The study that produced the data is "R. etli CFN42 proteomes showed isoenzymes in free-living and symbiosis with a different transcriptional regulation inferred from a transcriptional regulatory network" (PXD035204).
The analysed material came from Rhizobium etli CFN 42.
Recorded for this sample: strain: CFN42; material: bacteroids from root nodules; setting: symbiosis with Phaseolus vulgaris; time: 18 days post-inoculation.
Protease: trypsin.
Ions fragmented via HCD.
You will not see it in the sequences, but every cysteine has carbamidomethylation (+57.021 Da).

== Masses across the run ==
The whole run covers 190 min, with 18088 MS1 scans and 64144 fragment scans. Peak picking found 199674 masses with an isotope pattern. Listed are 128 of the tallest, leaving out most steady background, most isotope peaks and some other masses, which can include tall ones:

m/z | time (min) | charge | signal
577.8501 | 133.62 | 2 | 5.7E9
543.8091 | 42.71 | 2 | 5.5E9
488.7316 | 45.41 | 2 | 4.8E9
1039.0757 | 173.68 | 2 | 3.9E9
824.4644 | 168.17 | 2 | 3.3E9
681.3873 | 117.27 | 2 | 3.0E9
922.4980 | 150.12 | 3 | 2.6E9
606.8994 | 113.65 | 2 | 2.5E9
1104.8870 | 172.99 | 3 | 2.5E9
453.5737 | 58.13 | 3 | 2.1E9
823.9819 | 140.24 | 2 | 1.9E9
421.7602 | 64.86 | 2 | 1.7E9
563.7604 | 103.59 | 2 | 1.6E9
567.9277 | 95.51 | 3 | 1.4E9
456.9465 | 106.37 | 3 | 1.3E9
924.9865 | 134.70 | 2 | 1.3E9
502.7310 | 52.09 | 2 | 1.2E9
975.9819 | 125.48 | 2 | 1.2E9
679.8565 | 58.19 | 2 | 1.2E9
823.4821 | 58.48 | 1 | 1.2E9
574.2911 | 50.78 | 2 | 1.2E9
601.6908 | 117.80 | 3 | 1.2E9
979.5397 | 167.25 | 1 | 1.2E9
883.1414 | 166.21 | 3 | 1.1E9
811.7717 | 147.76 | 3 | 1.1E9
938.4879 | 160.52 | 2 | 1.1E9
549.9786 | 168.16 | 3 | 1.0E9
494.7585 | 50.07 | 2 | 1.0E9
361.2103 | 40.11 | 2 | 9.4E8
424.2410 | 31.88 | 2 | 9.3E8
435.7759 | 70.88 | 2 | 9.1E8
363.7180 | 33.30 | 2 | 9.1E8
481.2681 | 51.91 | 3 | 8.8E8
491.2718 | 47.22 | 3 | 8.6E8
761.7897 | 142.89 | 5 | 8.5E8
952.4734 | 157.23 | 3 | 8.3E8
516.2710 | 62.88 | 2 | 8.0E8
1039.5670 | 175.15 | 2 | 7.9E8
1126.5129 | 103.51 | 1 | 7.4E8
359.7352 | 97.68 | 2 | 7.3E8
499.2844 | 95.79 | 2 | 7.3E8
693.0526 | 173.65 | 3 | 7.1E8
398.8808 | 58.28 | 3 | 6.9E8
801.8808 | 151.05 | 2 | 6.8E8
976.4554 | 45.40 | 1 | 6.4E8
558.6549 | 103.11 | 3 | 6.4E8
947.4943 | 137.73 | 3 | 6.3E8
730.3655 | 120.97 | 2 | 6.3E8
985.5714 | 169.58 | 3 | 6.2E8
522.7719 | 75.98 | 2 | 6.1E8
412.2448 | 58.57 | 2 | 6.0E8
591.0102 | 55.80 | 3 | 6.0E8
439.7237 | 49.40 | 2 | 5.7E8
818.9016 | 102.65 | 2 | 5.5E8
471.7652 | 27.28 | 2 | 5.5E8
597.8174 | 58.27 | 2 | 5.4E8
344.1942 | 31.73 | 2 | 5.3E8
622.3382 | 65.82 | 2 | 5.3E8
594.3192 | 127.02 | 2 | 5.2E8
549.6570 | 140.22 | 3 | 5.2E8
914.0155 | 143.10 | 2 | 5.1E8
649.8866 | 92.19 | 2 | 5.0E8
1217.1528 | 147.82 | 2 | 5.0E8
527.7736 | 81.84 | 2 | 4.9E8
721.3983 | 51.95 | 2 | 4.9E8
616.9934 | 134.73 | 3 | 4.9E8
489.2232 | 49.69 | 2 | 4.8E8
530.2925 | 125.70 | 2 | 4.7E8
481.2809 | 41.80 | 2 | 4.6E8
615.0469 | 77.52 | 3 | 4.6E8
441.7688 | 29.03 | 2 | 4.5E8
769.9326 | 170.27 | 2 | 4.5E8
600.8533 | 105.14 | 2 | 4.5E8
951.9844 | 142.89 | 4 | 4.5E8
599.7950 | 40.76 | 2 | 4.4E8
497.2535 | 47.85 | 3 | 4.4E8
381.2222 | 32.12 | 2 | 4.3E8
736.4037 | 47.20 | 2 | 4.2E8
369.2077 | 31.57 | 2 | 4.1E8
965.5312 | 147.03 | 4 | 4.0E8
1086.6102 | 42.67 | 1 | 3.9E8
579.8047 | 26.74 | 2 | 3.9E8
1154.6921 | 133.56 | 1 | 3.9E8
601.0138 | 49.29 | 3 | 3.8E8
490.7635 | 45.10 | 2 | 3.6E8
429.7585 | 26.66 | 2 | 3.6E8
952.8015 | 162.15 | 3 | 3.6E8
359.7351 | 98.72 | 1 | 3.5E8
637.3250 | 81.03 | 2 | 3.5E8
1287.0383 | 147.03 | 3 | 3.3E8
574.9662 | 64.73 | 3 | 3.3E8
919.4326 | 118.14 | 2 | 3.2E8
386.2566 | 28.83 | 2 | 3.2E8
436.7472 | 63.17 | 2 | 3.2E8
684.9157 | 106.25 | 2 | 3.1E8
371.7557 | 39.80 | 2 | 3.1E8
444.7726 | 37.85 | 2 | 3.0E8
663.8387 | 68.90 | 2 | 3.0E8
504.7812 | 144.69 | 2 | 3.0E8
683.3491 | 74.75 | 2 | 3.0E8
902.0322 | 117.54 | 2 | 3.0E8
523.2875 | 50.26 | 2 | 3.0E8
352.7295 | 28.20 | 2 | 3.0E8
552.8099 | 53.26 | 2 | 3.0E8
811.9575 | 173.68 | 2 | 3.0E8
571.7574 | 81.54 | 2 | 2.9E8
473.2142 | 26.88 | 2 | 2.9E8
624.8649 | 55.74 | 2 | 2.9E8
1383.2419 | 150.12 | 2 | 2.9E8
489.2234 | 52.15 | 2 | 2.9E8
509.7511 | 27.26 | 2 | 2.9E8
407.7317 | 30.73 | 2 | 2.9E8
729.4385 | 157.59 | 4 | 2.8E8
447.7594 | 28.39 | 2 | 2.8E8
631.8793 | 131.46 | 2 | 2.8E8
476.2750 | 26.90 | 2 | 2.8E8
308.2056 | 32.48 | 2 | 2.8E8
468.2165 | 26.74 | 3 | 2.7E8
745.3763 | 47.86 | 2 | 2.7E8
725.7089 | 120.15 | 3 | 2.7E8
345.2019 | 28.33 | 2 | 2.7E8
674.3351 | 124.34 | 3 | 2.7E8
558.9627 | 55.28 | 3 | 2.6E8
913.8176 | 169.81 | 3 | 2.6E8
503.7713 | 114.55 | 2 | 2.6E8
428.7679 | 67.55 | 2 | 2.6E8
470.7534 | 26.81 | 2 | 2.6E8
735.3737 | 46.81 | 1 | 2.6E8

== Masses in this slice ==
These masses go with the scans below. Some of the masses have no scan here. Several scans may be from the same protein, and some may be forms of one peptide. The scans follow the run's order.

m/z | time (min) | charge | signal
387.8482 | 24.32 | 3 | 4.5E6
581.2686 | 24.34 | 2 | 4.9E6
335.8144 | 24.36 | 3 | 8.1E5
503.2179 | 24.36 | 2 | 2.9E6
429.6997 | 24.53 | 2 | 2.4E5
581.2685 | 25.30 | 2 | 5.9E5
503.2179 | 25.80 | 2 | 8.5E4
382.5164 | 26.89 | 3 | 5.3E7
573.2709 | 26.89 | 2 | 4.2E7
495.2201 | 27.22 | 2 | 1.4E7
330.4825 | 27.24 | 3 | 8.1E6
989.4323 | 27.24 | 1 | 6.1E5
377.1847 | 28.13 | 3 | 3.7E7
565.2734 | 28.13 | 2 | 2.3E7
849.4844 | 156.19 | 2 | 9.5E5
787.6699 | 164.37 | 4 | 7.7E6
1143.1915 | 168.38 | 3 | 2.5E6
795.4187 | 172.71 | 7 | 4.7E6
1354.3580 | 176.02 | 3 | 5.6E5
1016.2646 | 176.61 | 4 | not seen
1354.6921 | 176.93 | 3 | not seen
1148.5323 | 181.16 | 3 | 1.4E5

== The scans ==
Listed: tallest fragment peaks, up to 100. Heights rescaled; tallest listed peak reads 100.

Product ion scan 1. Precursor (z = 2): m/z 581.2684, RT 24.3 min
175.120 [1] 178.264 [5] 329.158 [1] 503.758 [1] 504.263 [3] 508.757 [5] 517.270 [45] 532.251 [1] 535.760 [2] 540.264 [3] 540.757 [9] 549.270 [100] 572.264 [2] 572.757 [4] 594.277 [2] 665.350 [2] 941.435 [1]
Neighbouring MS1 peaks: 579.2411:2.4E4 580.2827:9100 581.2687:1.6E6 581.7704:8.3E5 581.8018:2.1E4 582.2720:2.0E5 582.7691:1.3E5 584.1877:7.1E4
Marked peaks:
| m/z | ion |
|---|---|
| 175.120 | y1 +R |
| 594.277 | b5 |
| 504.263 | y4-CH4SO |
| 549.270 | precursor-CH4SO++ |
| 572.264 | precursor-H2O++ |
| 572.757 | precursor-NH3++ |
Peptide matches:
  RGNHEVM(ox)M(ox)R 90%

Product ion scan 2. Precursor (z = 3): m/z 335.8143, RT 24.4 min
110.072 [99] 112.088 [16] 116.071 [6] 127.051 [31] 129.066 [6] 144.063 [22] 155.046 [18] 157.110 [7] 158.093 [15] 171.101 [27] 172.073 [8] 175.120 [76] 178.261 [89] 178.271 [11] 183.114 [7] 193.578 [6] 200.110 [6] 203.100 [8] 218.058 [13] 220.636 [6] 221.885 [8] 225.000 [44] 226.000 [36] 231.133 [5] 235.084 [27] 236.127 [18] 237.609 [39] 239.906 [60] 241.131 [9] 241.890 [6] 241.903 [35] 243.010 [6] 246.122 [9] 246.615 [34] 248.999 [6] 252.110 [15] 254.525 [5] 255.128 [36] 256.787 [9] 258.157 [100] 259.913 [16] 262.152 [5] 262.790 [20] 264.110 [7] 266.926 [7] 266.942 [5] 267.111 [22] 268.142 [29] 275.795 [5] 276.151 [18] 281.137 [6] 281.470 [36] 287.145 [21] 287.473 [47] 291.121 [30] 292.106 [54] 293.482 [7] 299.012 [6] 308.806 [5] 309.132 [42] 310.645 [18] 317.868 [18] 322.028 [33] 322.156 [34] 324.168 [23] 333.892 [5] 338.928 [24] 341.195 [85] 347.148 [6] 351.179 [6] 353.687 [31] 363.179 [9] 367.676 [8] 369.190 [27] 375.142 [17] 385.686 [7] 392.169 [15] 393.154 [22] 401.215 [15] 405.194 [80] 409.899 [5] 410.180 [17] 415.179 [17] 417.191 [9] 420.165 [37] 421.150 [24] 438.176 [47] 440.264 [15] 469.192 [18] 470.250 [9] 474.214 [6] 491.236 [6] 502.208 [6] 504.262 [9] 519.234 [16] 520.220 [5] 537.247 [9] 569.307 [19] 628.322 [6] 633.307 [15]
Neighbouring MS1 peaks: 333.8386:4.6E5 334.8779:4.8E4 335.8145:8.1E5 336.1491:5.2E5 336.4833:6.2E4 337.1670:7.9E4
Marked peaks:
| m/z | ion |
|---|---|
| 175.120 | y1 +R |
| 322.156 | y2 +M(ox) |
| 469.192 | y3 +M(ox) |
| 172.073 | b2 +GN |
| 309.132 | b3 +H |
| 438.176 | b4 +E |
| 537.247 | b5 +V |
| 157.110 | y1-H2O |
| 158.093 | y1-NH3 |
| 258.157 | y2-CH4SO |
| 405.194 | y3-CH4SO |
| 504.262 | y4-CH4SO |
| 633.307 | y5-CH4SO |
| 155.046 | b2-NH3 |
| 291.121 | b3-H2O |
| 292.106 | b3-NH3 |
| 420.165 | b4-H2O |
| 421.150 | b4-NH3 |
| 519.234 | b5-H2O |
| 520.220 | b5-NH3 |
| 281.137 | a3 |
| 410.180 | a4 |
| 110.072 | Imm-H |
| 112.088 | Imm-R-NH3 |
Peptide matches:
  GNHEVM(ox)M(ox)R 99%

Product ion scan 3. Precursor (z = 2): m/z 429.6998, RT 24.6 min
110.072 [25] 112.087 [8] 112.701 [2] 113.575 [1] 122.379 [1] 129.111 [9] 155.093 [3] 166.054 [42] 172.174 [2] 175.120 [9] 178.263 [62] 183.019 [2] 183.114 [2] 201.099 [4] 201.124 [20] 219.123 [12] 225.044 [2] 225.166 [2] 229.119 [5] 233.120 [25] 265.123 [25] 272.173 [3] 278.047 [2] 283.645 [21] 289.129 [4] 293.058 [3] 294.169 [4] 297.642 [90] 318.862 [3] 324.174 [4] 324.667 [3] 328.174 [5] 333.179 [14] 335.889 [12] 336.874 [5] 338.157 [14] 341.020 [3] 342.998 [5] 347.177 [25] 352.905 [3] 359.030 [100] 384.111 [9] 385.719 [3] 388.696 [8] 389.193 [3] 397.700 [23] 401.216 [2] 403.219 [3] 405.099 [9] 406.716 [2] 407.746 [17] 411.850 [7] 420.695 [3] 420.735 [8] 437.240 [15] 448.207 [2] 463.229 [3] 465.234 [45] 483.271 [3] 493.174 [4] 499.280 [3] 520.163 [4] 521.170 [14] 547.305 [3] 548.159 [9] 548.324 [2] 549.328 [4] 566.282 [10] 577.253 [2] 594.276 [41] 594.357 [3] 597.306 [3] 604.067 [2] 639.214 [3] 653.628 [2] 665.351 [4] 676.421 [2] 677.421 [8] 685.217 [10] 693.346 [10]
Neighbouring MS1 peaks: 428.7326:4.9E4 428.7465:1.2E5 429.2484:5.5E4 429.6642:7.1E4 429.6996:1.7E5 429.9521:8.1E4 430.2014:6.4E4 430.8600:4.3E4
Marked peaks:
| m/z | ion |
|---|---|
| 166.054 | y1 +M(ox) |
| 265.123 | y2 +V |
| 328.174 | b3 +RGN |
| 465.234 | b4 +H |
| 233.120 | b4++ |
| 594.276 | b5 +E |
| 297.642 | b5++ |
| 693.346 | b6 +V |
| 347.177 | b6++ |
| 201.124 | y2-CH4SO |
| 448.207 | b4-NH3 |
| 577.253 | b5-NH3 |
| 289.129 | b5-NH3++ |
| 437.240 | a4 |
| 566.282 | a5 |
| 665.351 | a6 |
| 397.700 | precursor-CH4SO++ |
| 420.695 | precursor-H2O++ |
| 110.072 | Imm-H |
| 112.087 | Imm-R-NH3 |
Peptide matches:
  RGNHEVM(ox) 85%
  something unlisted 15%

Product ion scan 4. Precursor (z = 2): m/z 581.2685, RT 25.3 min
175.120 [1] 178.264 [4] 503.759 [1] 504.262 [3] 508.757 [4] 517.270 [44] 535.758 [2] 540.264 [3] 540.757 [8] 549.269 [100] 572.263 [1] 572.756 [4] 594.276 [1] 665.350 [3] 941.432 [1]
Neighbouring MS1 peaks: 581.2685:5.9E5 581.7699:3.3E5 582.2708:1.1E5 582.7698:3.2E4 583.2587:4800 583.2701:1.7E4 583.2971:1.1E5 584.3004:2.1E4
Marked peaks:
| m/z | ion |
|---|---|
| 175.120 | y1 +R |
| 594.276 | b5 |
| 504.262 | y4-CH4SO |
| 941.432 | y8-CH4SO |
| 549.269 | precursor-CH4SO++ |
| 572.263 | precursor-H2O++ |
| 572.756 | precursor-NH3++ |
Peptide matches:
  RGNHEVM(ox)M(ox)R 90%

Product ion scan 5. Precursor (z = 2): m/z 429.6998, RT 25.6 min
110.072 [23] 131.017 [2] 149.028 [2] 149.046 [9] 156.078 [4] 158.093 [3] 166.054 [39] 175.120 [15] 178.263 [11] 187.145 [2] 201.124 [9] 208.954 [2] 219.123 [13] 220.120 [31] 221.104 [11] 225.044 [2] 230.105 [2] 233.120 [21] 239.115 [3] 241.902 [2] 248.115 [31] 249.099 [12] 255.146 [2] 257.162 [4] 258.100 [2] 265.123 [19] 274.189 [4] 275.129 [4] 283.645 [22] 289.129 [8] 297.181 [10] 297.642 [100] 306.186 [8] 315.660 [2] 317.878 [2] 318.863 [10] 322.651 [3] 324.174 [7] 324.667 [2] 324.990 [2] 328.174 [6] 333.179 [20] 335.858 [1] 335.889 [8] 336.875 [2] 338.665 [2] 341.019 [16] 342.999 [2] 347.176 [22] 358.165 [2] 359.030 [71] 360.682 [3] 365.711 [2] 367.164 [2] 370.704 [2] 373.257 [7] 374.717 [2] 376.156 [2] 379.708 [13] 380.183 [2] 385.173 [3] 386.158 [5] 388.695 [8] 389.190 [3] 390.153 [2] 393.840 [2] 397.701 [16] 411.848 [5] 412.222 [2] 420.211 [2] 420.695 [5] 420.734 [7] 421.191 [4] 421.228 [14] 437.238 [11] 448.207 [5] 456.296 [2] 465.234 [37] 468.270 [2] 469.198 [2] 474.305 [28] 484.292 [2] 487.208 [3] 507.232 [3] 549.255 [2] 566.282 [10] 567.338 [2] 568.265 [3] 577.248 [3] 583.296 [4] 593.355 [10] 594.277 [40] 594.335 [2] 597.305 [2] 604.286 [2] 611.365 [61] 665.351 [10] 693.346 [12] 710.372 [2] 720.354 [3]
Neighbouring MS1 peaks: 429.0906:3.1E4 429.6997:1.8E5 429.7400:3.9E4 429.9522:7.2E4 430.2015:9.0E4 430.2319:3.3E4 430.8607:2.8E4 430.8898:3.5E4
Same precursor as scan 3. Shared peaks include scan 3's b4, b4++, b5, b5++, b6, b6++, y1 and y2.
Marked peaks:
| m/z | ion |
|---|---|
| 166.054 | y1 +M(ox) |
| 265.123 | y2 +V |
| 328.174 | b3 +RGN |
| 465.234 | b4 +H |
| 233.120 | b4++ |
| 594.277 | b5 +E |
| 297.642 | b5++ |
| 693.346 | b6 +V |
| 347.176 | b6++ |
| 201.124 | y2-CH4SO |
| 376.156 | y3-H2O |
| 448.207 | b4-NH3 |
| 577.248 | b5-NH3 |
| 289.129 | b5-NH3++ |
| 338.665 | b6-NH3++ |
| 437.238 | a4 |
| 566.282 | a5 |
| 665.351 | a6 |
| 397.701 | precursor-CH4SO++ |
| 420.695 | precursor-H2O++ |
| 421.191 | precursor-NH3++ |
| 110.072 | Imm-H |
Peptide matches:
  RGNHEVM(ox) 85%
  something unlisted 15%

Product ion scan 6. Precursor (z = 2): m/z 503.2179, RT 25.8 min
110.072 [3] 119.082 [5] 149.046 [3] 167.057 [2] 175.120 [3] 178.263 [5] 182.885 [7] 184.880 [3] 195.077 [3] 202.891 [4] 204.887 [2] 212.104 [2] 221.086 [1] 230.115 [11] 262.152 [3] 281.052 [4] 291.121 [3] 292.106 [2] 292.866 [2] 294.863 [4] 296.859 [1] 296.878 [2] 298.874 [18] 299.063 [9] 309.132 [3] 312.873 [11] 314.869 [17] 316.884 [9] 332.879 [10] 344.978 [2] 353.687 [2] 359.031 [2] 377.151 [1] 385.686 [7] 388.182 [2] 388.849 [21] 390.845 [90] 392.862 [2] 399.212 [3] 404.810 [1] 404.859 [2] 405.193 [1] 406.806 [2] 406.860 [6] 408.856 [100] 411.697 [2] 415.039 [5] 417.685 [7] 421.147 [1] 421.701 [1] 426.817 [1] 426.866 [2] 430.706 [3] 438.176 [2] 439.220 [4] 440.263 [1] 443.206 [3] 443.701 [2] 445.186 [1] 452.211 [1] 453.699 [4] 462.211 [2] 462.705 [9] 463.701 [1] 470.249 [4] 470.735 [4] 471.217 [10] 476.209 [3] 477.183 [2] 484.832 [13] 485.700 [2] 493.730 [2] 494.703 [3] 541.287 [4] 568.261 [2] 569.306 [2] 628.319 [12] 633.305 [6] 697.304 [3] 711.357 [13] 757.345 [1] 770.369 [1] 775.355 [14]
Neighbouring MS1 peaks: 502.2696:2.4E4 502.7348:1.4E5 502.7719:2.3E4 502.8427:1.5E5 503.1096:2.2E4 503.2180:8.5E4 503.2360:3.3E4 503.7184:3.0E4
The same neutral mass as scan 2, in a different charge state. Recurring here: that scan's b3, b4 and y1.
Marked peaks:
| m/z | ion |
|---|---|
| 175.120 | y1 +R |
| 568.261 | y4 +VM(ox)M(ox) |
| 697.304 | y5 +E |
| 417.685 | y6++ +H |
| 309.132 | b3 +GNH |
| 438.176 | b4 +E |
| 405.193 | y3-CH4SO |
| 633.305 | y5-CH4SO |
| 770.369 | y6-CH4SO |
| 385.686 | y6-CH4SO++ |
| 291.121 | b3-H2O |
| 292.106 | b3-NH3 |
| 421.147 | b4-NH3 |
| 471.217 | precursor-CH4SO++ |
| 494.703 | precursor-NH3++ |
| 110.072 | Imm-H |
Peptide matches:
  GNHEVM(ox)M(ox)R 90%

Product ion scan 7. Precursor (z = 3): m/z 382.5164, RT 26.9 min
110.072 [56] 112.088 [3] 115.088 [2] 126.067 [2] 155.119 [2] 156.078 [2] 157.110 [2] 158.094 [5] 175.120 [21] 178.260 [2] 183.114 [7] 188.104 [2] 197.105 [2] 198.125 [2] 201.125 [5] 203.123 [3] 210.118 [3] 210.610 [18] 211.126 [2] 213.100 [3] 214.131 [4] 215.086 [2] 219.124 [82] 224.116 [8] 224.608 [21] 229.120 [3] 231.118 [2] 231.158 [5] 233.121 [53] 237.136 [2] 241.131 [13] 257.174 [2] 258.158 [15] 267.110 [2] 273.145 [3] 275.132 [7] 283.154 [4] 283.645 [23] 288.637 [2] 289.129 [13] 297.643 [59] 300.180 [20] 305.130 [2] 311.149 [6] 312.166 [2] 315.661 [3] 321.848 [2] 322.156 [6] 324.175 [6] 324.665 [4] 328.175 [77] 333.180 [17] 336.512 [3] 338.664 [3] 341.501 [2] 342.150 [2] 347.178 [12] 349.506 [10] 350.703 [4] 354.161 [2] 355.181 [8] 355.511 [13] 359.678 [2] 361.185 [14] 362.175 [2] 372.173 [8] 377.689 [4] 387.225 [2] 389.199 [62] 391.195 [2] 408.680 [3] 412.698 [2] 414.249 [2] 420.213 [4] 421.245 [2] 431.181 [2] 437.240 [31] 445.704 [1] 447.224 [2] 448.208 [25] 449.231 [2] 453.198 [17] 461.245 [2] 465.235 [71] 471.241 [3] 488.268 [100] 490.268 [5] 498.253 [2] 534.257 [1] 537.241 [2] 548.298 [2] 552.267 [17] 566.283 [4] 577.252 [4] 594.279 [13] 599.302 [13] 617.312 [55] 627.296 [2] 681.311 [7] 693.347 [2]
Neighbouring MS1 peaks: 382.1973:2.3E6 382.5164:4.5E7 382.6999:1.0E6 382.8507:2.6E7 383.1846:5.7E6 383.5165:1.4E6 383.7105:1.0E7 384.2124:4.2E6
Relative to scan 3, the neutral mass is about 287.14 Da heavier. Shared peaks include scan 3's b3, b4, b4++, b5, b5++, b6 and b6++. Moved by the same mass: scan 3's y1 to 453.198 (y3 here), y2 to 552.267 (y4 here).
Marked peaks:
| m/z | ion |
|---|---|
| 175.120 | y1 +R |
| 322.156 | y2 +M(ox) |
| 453.198 | y3 +M |
| 552.267 | y4 +V |
| 681.311 | y5 +E |
| 214.131 | b2 +RG |
| 328.175 | b3 +N |
| 465.235 | b4 +H |
| 233.121 | b4++ |
| 594.279 | b5 +E |
| 297.643 | b5++ |
| 693.347 | b6 +V |
| 347.178 | b6++ |
| 412.698 | b7++ +M |
| 157.110 | y1-H2O |
| 158.094 | y1-NH3 |
| 258.158 | y2-CH4SO |
| 305.130 | y2-NH3 |
| 389.199 | y3-CH4SO |
| 488.268 | y4-CH4SO |
| 534.257 | y4-H2O |
| 617.312 | y5-CH4SO |
| 197.105 | b2-NH3 |
| 311.149 | b3-NH3 |
| 156.078 | b3-NH3++ |
| 447.224 | b4-H2O |
| 448.208 | b4-NH3 |
| 224.116 | b4-H2O++ |
| 224.608 | b4-NH3++ |
| 577.252 | b5-NH3 |
| 288.637 | b5-H2O++ |
| 289.129 | b5-NH3++ |
| 338.664 | b6-NH3++ |
| 300.180 | a3 |
| 437.240 | a4 |
| 566.283 | a5 |
| 361.185 | precursor-CH4SO+++ |
| 201.125 | internal EV-CO |
| 203.123 | internal VM-CO |
| 229.120 | internal EV |
| 231.118 | internal VM |
| 267.110 | internal HE |
| 110.072 | Imm-H |
| 112.088 | Imm-R-NH3 |
Peptide matches:
  RGNHEVMM(ox)R 99%

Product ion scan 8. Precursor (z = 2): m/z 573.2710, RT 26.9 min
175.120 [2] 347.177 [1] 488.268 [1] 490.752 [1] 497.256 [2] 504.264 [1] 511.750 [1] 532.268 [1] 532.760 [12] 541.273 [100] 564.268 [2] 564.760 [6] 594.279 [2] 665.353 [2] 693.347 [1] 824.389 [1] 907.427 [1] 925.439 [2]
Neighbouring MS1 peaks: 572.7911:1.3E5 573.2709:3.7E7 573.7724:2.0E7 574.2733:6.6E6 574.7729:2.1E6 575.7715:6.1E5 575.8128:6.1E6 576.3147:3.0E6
Same neutral mass as scan 7, in a different charge state and at about the same time. Shared peaks include that scan's b5, b6, b6++ and y1.
Marked peaks:
| m/z | ion |
|---|---|
| 175.120 | y1 +R |
| 594.279 | b5 |
| 693.347 | b6 +V |
| 347.177 | b6++ |
| 824.389 | b7 +M |
| 488.268 | y4-CH4SO |
| 925.439 | y8-CH4SO |
| 907.427 | b8-CH4SO |
| 665.353 | a6 |
| 541.273 | precursor-CH4SO++ |
| 564.268 | precursor-H2O++ |
| 564.760 | precursor-NH3++ |
Peptide matches:
  RGNHEVMM(ox)R 85%
  RGNHEVM(ox)MR 5%
These differ only in where the modification sits.

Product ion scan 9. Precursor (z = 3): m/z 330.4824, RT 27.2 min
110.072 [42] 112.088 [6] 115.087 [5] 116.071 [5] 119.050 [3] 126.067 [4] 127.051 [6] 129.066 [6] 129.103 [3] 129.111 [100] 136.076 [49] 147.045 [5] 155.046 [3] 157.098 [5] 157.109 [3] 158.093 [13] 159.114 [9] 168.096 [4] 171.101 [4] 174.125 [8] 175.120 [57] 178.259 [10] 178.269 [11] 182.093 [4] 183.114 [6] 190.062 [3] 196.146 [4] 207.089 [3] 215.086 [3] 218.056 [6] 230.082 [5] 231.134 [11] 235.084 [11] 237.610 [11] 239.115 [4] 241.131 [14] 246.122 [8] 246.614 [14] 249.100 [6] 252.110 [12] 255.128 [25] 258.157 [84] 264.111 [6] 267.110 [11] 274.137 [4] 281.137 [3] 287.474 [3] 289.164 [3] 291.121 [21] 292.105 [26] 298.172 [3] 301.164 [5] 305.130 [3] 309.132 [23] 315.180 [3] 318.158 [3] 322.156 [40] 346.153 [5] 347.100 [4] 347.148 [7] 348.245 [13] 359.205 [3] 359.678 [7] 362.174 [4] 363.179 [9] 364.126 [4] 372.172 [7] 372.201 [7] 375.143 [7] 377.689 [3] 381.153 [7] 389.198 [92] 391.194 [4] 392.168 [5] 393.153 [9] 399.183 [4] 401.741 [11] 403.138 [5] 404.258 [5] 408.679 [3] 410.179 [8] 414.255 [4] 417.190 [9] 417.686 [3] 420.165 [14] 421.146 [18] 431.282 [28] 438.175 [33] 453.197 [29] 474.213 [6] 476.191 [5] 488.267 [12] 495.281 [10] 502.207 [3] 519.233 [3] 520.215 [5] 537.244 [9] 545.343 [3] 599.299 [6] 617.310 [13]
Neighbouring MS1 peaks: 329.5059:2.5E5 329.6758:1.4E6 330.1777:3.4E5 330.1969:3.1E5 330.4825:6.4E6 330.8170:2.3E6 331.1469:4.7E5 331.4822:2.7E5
Relative to scan 2, the neutral mass is about 16.00 Da lighter. The peaks in common include that scan's b3, b4, b5, y1 and y2. Shifted by that mass: that scan's y3 to 453.197.
Marked peaks:
| m/z | ion |
|---|---|
| 175.120 | y1 +R |
| 322.156 | y2 +M(ox) |
| 453.197 | y3 +M |
| 309.132 | b3 +GNH |
| 438.175 | b4 +E |
| 537.244 | b5 +V |
| 157.109 | y1-H2O |
| 158.093 | y1-NH3 |
| 258.157 | y2-CH4SO |
| 305.130 | y2-NH3 |
| 389.198 | y3-CH4SO |
| 488.267 | y4-CH4SO |
| 617.310 | y5-CH4SO |
| 155.046 | b2-NH3 |
| 291.121 | b3-H2O |
| 292.105 | b3-NH3 |
| 420.165 | b4-H2O |
| 421.146 | b4-NH3 |
| 519.233 | b5-H2O |
| 520.215 | b5-NH3 |
| 281.137 | a3 |
| 410.179 | a4 |
| 381.153 | internal NHE |
| 110.072 | Imm-H |
| 112.088 | Imm-R-NH3 |
Peptide matches:
  GNHEVMM(ox)R 99%

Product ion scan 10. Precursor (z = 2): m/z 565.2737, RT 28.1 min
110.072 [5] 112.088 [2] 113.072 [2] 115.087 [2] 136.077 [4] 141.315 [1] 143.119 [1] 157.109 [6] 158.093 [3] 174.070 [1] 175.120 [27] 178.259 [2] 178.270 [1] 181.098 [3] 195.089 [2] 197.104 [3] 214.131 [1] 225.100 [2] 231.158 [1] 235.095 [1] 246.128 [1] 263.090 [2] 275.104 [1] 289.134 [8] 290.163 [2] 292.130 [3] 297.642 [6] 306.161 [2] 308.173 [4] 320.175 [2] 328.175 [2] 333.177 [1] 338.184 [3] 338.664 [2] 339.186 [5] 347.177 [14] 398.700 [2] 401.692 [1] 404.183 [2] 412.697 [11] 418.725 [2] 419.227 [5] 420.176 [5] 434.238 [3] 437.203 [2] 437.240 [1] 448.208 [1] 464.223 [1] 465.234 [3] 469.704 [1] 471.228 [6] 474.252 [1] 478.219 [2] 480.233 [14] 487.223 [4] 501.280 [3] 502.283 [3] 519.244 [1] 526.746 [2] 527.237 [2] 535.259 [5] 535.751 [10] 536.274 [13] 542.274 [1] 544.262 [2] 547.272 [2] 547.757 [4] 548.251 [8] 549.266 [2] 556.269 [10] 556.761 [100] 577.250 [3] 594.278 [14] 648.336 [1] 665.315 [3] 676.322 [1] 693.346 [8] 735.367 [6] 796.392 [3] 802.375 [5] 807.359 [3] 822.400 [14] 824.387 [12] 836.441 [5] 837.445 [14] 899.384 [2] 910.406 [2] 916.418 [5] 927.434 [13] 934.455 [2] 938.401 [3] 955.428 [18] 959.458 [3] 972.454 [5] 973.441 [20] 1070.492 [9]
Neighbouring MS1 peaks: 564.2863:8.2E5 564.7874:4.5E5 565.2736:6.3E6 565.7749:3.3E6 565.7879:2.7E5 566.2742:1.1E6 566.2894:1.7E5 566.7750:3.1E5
Relative to scan 7, the neutral mass is about 15.99 Da lighter. The peaks in common include scan 7's b3, b4, b5, b5++, b6, b6++, b7++ and y1. Shifted by that mass: that scan's y2 to 306.161, y3 to 437.203, y4 to 536.274, y5 to 665.315.
Marked peaks:
| m/z | ion |
|---|---|
| 175.120 | y1 +R |
| 306.161 | y2 +M |
| 437.203 | y3 +M |
| 536.274 | y4 +V |
| 665.315 | y5 +E |
| 802.375 | y6 +H |
| 401.692 | y6++ |
| 916.418 | y7 +N |
| 973.441 | y8 +G |
| 487.223 | y8++ |
| 214.131 | b2 +RG |
| 328.175 | b3 +N |
| 465.234 | b4 +H |
| 594.278 | b5 +E |
| 297.642 | b5++ |
| 693.346 | b6 +V |
| 347.177 | b6++ |
| 824.387 | b7 +M |
| 412.697 | b7++ |
| 955.428 | b8 +M |
| 478.219 | b8++ |
| 157.109 | y1-H2O |
| 158.093 | y1-NH3 |
| 289.134 | y2-NH3 |
| 420.176 | y3-NH3 |
| 519.244 | y4-NH3 |
| 899.384 | y7-NH3 |
| 197.104 | b2-NH3 |
| 448.208 | b4-NH3 |
| 577.250 | b5-NH3 |
| 676.322 | b6-NH3 |
| 338.664 | b6-NH3++ |
| 807.359 | b7-NH3 |
| 404.183 | b7-NH3++ |
| 938.401 | b8-NH3 |
| 469.704 | b8-NH3++ |
| 437.240 | a4 |
| 796.392 | a7 |
| 927.434 | a8 |
| 556.269 | precursor-H2O++ |
| 556.761 | precursor-NH3++ |
| 235.095 | internal MM-CO |
| 263.090 | internal MM |
| 110.072 | Imm-H |
| 112.088 | Imm-R-NH3 |
Peptide matches:
  RGNHEVMMR 99%
Likely co-fragmented peptide: AVHSSVDTSAR, charge 2, m/z 565.29; its peaks: b3 308.173, y4 434.238, y5 549.266, y6 648.336, y7 735.367, y8 822.400, y9 959.458

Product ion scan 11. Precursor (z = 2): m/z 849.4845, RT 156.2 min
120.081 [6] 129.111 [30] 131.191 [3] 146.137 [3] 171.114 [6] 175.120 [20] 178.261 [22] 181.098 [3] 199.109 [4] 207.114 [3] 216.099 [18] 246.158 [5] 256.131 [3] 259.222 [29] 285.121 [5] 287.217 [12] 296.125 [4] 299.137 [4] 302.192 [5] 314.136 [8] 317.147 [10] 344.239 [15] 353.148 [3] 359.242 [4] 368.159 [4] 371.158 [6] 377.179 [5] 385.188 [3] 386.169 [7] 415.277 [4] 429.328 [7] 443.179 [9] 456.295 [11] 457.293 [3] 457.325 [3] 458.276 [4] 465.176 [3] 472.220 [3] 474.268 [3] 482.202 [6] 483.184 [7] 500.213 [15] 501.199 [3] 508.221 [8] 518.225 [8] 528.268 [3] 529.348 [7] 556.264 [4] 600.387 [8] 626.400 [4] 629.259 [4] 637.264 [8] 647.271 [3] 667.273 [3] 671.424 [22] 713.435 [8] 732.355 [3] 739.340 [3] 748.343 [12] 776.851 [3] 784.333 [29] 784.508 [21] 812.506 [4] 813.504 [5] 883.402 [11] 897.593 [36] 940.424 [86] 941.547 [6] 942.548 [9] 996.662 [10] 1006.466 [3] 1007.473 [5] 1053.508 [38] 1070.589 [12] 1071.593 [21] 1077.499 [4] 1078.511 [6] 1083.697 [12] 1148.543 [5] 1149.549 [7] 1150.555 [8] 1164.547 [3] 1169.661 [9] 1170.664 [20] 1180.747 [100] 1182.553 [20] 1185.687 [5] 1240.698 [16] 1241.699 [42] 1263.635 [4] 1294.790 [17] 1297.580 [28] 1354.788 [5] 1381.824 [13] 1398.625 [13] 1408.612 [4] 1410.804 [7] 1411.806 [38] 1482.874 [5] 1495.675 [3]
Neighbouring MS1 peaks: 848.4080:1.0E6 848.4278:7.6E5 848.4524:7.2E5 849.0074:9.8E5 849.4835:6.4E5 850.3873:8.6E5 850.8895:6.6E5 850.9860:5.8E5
Marked peaks:
| m/z | ion |
|---|---|
| 175.120 | y1 +R |
| 246.158 | y2 +A |
| 359.242 | y3 +L |
| 529.348 | y5 +GL |
| 600.387 | y6 +A |
| 671.424 | y7 +A |
| 784.508 | y8 +I |
| 897.593 | y9 +L |
| 996.662 | y10 +V |
| 1083.697 | y11 +S |
| 1180.747 | y12 +P |
| 1294.790 | y13 +N |
| 1381.824 | y14 +S |
| 1482.874 | y15 +T |
| 216.099 | b2 +TN |
| 317.147 | b3 +T |
| 518.225 | b5 +SN |
| 299.137 | b3-H2O |
| 386.169 | b4-H2O |
| 500.213 | b5-H2O |
| 501.199 | b5-NH3 |
Peptide matches:
  TNTSNPSVLIAAGLLAR 99%

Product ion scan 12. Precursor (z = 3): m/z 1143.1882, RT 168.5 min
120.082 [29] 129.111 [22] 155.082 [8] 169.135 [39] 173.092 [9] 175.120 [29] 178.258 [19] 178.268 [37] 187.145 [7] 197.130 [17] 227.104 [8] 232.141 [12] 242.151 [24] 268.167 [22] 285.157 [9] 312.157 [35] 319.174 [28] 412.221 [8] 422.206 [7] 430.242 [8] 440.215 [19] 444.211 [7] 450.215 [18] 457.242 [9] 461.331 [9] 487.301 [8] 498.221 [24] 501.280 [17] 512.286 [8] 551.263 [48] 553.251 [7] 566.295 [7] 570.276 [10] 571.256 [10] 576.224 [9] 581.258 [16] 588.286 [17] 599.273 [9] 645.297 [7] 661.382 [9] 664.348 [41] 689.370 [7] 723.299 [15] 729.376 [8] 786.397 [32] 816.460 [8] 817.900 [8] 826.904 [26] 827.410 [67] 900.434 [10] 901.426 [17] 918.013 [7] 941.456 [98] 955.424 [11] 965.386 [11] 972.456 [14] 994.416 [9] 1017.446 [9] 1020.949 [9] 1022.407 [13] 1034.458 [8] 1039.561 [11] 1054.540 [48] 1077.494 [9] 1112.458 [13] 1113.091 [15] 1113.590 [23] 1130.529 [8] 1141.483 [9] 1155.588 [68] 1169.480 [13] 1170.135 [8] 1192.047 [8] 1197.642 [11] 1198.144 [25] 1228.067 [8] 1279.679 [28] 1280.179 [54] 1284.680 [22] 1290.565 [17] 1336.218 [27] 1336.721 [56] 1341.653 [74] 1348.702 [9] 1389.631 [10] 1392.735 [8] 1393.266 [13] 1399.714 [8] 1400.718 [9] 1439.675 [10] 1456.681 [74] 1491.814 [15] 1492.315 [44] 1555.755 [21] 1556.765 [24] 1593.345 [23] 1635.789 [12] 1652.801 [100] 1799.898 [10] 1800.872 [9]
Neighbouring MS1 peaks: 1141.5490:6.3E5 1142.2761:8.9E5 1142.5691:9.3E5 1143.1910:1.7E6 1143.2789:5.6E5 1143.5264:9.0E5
Marked peaks:
| m/z | ion |
|---|---|
| 175.120 | y1 +R |
| 232.141 | y2 +G |
| 319.174 | y3 +S |
| 450.215 | y4 +M |
| 551.263 | y5 +T |
| 664.348 | y6 +L |
| 827.410 | y7 +Y |
| 941.456 | y8 +N |
| 1054.540 | y9 +I |
| 1155.588 | y10 +T |
| 1341.653 | y12 +GE |
| 1456.681 | y13 +D |
| 1555.755 | y14 +V |
| 1652.801 | y15 +P |
| 826.904 | y15++ |
| 900.434 | y16++ +F |
| 173.092 | b2 +AT |
| 457.242 | b5 +IGN |
| 588.286 | b6 +M |
| 1034.458 | b10 |
| 1635.789 | y15-NH3 |
| 817.900 | y15-H2O++ |
| 155.082 | b2-H2O |
| 268.167 | b3-H2O |
| 440.215 | b5-NH3 |
| 570.276 | b6-H2O |
| 571.256 | b6-NH3 |
| 1017.446 | b10-NH3 |
| 169.135 | internal PV-CO |
| 197.130 | internal PV |
| 227.104 | internal PE |
| 285.157 | internal IGN |
| 312.157 | internal PVD |
| 498.221 | internal PVDGE |
| 599.273 | internal PVDGET |
| 120.082 | Imm-F |
| 1556.765 | y14 M+1 |
Peptide matches:
  ATIGNMGPEYGATCGFFPVDGETINYLTMSGR isolated at M+1 99%

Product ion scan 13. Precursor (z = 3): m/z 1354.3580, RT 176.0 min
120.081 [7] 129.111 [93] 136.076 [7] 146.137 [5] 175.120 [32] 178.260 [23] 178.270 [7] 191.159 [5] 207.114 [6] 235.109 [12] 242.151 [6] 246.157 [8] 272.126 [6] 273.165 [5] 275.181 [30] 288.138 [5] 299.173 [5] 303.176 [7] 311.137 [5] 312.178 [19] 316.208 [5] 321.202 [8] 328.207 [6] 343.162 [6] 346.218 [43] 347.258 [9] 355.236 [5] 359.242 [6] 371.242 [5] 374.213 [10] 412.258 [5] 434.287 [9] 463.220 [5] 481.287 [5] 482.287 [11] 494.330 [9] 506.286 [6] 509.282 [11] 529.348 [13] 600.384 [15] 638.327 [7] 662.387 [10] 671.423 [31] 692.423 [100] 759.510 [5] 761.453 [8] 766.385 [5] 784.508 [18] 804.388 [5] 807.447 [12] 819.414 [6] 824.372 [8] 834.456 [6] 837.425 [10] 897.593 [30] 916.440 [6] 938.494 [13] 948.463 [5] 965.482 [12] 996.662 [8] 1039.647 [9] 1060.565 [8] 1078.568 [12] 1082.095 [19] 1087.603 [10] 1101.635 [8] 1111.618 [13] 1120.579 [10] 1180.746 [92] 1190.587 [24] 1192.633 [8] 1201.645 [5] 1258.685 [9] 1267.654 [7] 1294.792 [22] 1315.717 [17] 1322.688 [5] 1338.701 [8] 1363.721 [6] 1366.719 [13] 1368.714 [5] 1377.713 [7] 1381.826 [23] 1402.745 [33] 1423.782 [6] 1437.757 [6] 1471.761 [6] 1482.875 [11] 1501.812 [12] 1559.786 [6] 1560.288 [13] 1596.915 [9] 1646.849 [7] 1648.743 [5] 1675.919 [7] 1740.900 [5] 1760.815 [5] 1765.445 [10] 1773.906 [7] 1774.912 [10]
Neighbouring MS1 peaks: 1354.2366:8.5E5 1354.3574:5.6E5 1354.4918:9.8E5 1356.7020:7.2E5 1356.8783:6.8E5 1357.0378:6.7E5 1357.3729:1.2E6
Relative to scan 11, this peptide measures about 2363.10 Da heavier. The peaks in common include scan 11's y7, y8, y9, y10, y12, y13, y14 and y15.
Marked peaks:
| m/z | ion |
|---|---|
| 175.120 | y1 +R |
| 246.157 | y2 +A |
| 359.242 | y3 +L |
| 529.348 | y5 +GL |
| 600.384 | y6 +A |
| 671.423 | y7 +A |
| 784.508 | y8 +I |
| 897.593 | y9 +L |
| 996.662 | y10 +V |
| 1180.746 | y12 +PS |
| 1294.792 | y13 +N |
| 1381.826 | y14 +S |
| 1482.875 | y15 +T |
| 1596.915 | y16 +N |
| 235.109 | b2 +YA |
| 463.220 | b4 +VE |
| 824.372 | b16++ |
| 1760.815 | b17 +I |
| 916.440 | b18++ +A |
| 207.114 | a2 |
| 242.151 | internal AGL |
| 272.126 | internal GDV |
| 343.162 | internal GDVA |
| 355.236 | internal VAIA |
| 120.081 | Imm-F |
| 136.076 | Imm-Y |
Peptide matches:
  YAVEGTDFDLGHGDVAIAAITSCTNTSNPSVLIAAGLLAR 90%

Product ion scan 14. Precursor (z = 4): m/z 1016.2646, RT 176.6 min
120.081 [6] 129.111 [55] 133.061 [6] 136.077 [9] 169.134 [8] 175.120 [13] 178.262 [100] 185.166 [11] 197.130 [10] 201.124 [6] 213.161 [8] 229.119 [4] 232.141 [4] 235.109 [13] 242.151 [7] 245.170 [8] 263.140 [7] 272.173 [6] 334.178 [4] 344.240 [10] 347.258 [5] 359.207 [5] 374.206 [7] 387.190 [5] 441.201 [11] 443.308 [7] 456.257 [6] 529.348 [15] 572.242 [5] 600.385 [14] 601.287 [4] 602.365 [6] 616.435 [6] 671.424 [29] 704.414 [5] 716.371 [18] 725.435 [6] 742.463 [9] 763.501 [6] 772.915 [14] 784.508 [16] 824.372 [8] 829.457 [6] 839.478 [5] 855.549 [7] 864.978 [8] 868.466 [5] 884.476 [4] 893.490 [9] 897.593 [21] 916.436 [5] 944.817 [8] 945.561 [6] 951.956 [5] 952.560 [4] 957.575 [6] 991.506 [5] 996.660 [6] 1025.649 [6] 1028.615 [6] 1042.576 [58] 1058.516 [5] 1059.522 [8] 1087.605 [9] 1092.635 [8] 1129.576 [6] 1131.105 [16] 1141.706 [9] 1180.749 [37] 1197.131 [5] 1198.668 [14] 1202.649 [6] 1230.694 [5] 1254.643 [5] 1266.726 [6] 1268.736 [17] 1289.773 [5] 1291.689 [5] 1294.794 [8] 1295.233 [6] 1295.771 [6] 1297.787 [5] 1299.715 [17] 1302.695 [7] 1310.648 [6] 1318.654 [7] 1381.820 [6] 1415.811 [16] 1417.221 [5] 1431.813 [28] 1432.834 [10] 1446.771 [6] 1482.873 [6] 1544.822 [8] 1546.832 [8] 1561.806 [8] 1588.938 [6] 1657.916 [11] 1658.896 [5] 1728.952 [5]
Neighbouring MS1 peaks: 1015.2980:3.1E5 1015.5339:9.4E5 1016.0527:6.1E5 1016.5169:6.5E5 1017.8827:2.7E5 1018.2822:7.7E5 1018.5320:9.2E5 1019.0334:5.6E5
Marked peaks:
| m/z | ion |
|---|---|
| 175.120 | y1 +R |
| 529.348 | y5 |
| 600.385 | y6 +A |
| 671.424 | y7 +A |
| 784.508 | y8 +I |
| 897.593 | y9 +L |
| 996.660 | y10 +V |
| 1180.749 | y12 +PS |
| 1294.794 | y13 +N |
| 1381.820 | y14 +S |
| 1482.873 | y15 +T |
| 235.109 | b2 +YA |
| 334.178 | b3 +V |
| 824.372 | b16++ |
| 916.436 | b18++ +IA |
| 951.956 | b19++ +A |
| 1198.668 | y24-H2O++ |
| 242.151 | internal AGL |
| 387.190 | internal VEGT |
| 120.081 | Imm-F |
| 136.077 | Imm-Y |
Peptide matches:
  YAVEGTDFDLGHGDVAIAAITSCTNTSNPSVLIAAGLLAR isolated at M+1 65%
  YAVEGTDFDLGHGDVAIAAITSCTN(deam)TSNPSVLIAAGLLAR 20%
Either deamidation, or the instrument picked a heavier isotope.

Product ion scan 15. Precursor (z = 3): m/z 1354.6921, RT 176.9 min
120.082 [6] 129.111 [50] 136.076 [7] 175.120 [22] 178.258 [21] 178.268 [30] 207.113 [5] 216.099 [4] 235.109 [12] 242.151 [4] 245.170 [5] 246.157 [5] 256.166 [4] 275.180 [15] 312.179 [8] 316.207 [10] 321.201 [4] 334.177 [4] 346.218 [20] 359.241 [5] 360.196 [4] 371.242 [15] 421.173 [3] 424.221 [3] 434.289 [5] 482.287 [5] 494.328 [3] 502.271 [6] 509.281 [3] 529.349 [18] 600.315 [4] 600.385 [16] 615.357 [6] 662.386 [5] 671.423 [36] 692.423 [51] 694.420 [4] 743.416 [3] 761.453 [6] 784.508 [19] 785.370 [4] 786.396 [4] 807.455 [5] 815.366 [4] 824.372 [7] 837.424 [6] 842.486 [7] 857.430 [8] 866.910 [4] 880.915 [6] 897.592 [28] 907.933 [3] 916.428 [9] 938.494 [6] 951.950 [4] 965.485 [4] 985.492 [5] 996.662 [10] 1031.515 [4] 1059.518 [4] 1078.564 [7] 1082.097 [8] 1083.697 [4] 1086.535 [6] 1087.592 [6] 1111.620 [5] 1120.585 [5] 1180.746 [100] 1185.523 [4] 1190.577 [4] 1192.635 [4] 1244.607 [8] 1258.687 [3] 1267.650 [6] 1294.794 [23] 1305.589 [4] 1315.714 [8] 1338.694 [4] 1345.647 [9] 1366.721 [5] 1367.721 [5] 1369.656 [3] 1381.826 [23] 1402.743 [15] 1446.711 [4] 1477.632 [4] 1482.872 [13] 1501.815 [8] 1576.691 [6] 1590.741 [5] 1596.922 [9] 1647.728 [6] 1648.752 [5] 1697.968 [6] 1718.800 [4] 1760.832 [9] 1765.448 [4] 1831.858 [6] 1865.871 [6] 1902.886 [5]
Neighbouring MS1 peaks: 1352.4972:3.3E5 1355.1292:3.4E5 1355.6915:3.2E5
Marked peaks:
| m/z | ion |
|---|---|
| 175.120 | y1 +R |
| 246.157 | y2 +A |
| 359.241 | y3 +L |
| 529.349 | y5 +GL |
| 600.385 | y6 +A |
| 671.423 | y7 +A |
| 784.508 | y8 +I |
| 897.592 | y9 +L |
| 996.662 | y10 +V |
| 1083.697 | y11 +S |
| 1180.746 | y12 +P |
| 1294.794 | y13 +N |
| 1381.826 | y14 +S |
| 1482.872 | y15 +T |
| 1596.922 | y16 +N |
| 1697.968 | y17 +T |
| 235.109 | b2 +YA |
| 334.177 | b3 +V |
| 1305.589 | b12 |
| 1477.632 | b14 +GD |
| 1576.691 | b15 +V |
| 1647.728 | b16 +A |
| 824.372 | b16++ |
| 1760.832 | b17 +I |
| 880.915 | b17++ |
| 1831.858 | b18 +A |
| 916.428 | b18++ |
| 1902.886 | b19 +A |
| 951.950 | b19++ |
| 815.366 | b16-H2O++ |
| 207.113 | a2 |
| 216.099 | internal TN |
| 242.151 | internal AGL |
| 256.166 | internal AIA |
| 421.173 | internal GTDF |
| 120.082 | Imm-F |
| 136.076 | Imm-Y |
Peptide matches:
  YAVEGTDFDLGHGDVAIAAITSCTNTSNPSVLIAAGLLAR isolated at M+1 99%

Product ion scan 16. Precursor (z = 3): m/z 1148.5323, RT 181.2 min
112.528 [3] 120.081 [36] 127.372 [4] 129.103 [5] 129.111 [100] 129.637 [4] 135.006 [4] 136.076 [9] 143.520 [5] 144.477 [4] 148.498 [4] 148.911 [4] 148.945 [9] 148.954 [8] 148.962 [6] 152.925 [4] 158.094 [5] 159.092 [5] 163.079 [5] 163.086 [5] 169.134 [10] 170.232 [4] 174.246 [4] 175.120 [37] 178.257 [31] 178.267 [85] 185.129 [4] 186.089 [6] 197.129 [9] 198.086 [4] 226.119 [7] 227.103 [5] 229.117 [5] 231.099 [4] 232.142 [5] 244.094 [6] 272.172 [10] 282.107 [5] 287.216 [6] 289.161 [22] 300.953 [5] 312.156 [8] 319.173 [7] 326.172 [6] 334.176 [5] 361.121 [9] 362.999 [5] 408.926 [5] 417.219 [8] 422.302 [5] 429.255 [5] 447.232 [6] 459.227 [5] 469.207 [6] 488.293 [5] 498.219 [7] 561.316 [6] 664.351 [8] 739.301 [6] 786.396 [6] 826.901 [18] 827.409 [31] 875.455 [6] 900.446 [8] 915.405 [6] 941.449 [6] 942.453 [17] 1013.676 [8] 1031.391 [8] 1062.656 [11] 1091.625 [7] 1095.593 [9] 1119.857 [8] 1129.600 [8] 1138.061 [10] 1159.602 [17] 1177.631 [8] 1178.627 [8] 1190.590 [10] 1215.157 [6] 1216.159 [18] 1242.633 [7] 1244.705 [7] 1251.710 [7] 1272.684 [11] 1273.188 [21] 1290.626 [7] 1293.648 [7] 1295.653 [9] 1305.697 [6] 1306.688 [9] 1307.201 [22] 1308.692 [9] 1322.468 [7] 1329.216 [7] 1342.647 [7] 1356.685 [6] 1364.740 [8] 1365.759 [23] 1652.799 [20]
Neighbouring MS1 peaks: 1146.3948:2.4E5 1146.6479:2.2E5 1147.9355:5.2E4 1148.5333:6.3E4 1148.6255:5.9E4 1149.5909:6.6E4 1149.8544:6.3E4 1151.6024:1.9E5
Marked peaks:
| m/z | ion |
|---|---|
| 175.120 | y1 +R |
| 232.142 | y2 +G |
| 319.173 | y3 +S |
| 664.351 | y6 +LTM |
| 827.409 | y7 +Y |
| 941.449 | y8 +N |
| 1652.799 | y15 |
| 826.901 | y15++ |
| 900.446 | y16++ +F |
| 158.094 | y1-NH3 |
| 120.081 | Imm-F |
| 136.076 | Imm-Y |
| 942.453 | y8 M+1 |
Peptide matches:
  ATIGNM(ox)GPEYGATCGFFPVDGETINYLTMSGR isolated at M+1 50%
  something unlisted 50%

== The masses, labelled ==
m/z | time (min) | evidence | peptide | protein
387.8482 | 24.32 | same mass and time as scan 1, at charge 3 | RGNHEVM(ox)M(ox)R | acnA
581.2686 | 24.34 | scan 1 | RGNHEVM(ox)M(ox)R | acnA
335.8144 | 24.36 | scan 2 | GNHEVM(ox)M(ox)R | acnA
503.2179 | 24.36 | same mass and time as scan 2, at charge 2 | GNHEVM(ox)M(ox)R | acnA
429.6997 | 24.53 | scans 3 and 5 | RGNHEVM(ox) | acnA
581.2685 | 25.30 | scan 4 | RGNHEVM(ox)M(ox)R | acnA
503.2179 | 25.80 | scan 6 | GNHEVM(ox)M(ox)R | acnA
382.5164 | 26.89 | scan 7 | RGNHEVMM(ox)R | acnA
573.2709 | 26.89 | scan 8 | RGNHEVMM(ox)R (site uncertain) | acnA
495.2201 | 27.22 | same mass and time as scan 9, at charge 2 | GNHEVMM(ox)R | acnA
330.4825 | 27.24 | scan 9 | GNHEVMM(ox)R | acnA
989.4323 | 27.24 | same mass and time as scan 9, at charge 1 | GNHEVMM(ox)R | acnA
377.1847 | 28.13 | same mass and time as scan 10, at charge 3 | RGNHEVMMR | acnA
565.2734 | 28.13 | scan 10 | RGNHEVMMR | acnA
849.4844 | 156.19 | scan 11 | TNTSNPSVLIAAGLLAR | acnA
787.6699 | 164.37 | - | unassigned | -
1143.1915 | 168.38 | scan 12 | ATIGNMGPEYGATCGFFPVDGETINYLTMSGR isolated at M+1 | acnA
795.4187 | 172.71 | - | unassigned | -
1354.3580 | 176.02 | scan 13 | YAVEGTDFDLGHGDVAIAAITSCTNTSNPSVLIAAGLLAR | acnA
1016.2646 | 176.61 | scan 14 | YAVEGTDFDLGHGDVAIAAITSCTNTSNPSVLIAAGLLAR isolated at M+1 (uncertain) | acnA
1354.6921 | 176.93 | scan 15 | YAVEGTDFDLGHGDVAIAAITSCTNTSNPSVLIAAGLLAR isolated at M+1 | acnA
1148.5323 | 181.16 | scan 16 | ATIGNM(ox)GPEYGATCGFFPVDGETINYLTMSGR isolated at M+1 (only a guess) | acnA, if the peptide is right

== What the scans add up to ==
- Scans 1, 2, 3, 4, 5, 6, 7, 8, 9, 10, 11, 12, 13, 14 and 15: 6 peptides of Aconitate hydratase (acnA, Q2K397). These scans cover residues 304-335, 415-454 and 713-721 of its 896 residues. Scan 16 may belong here too.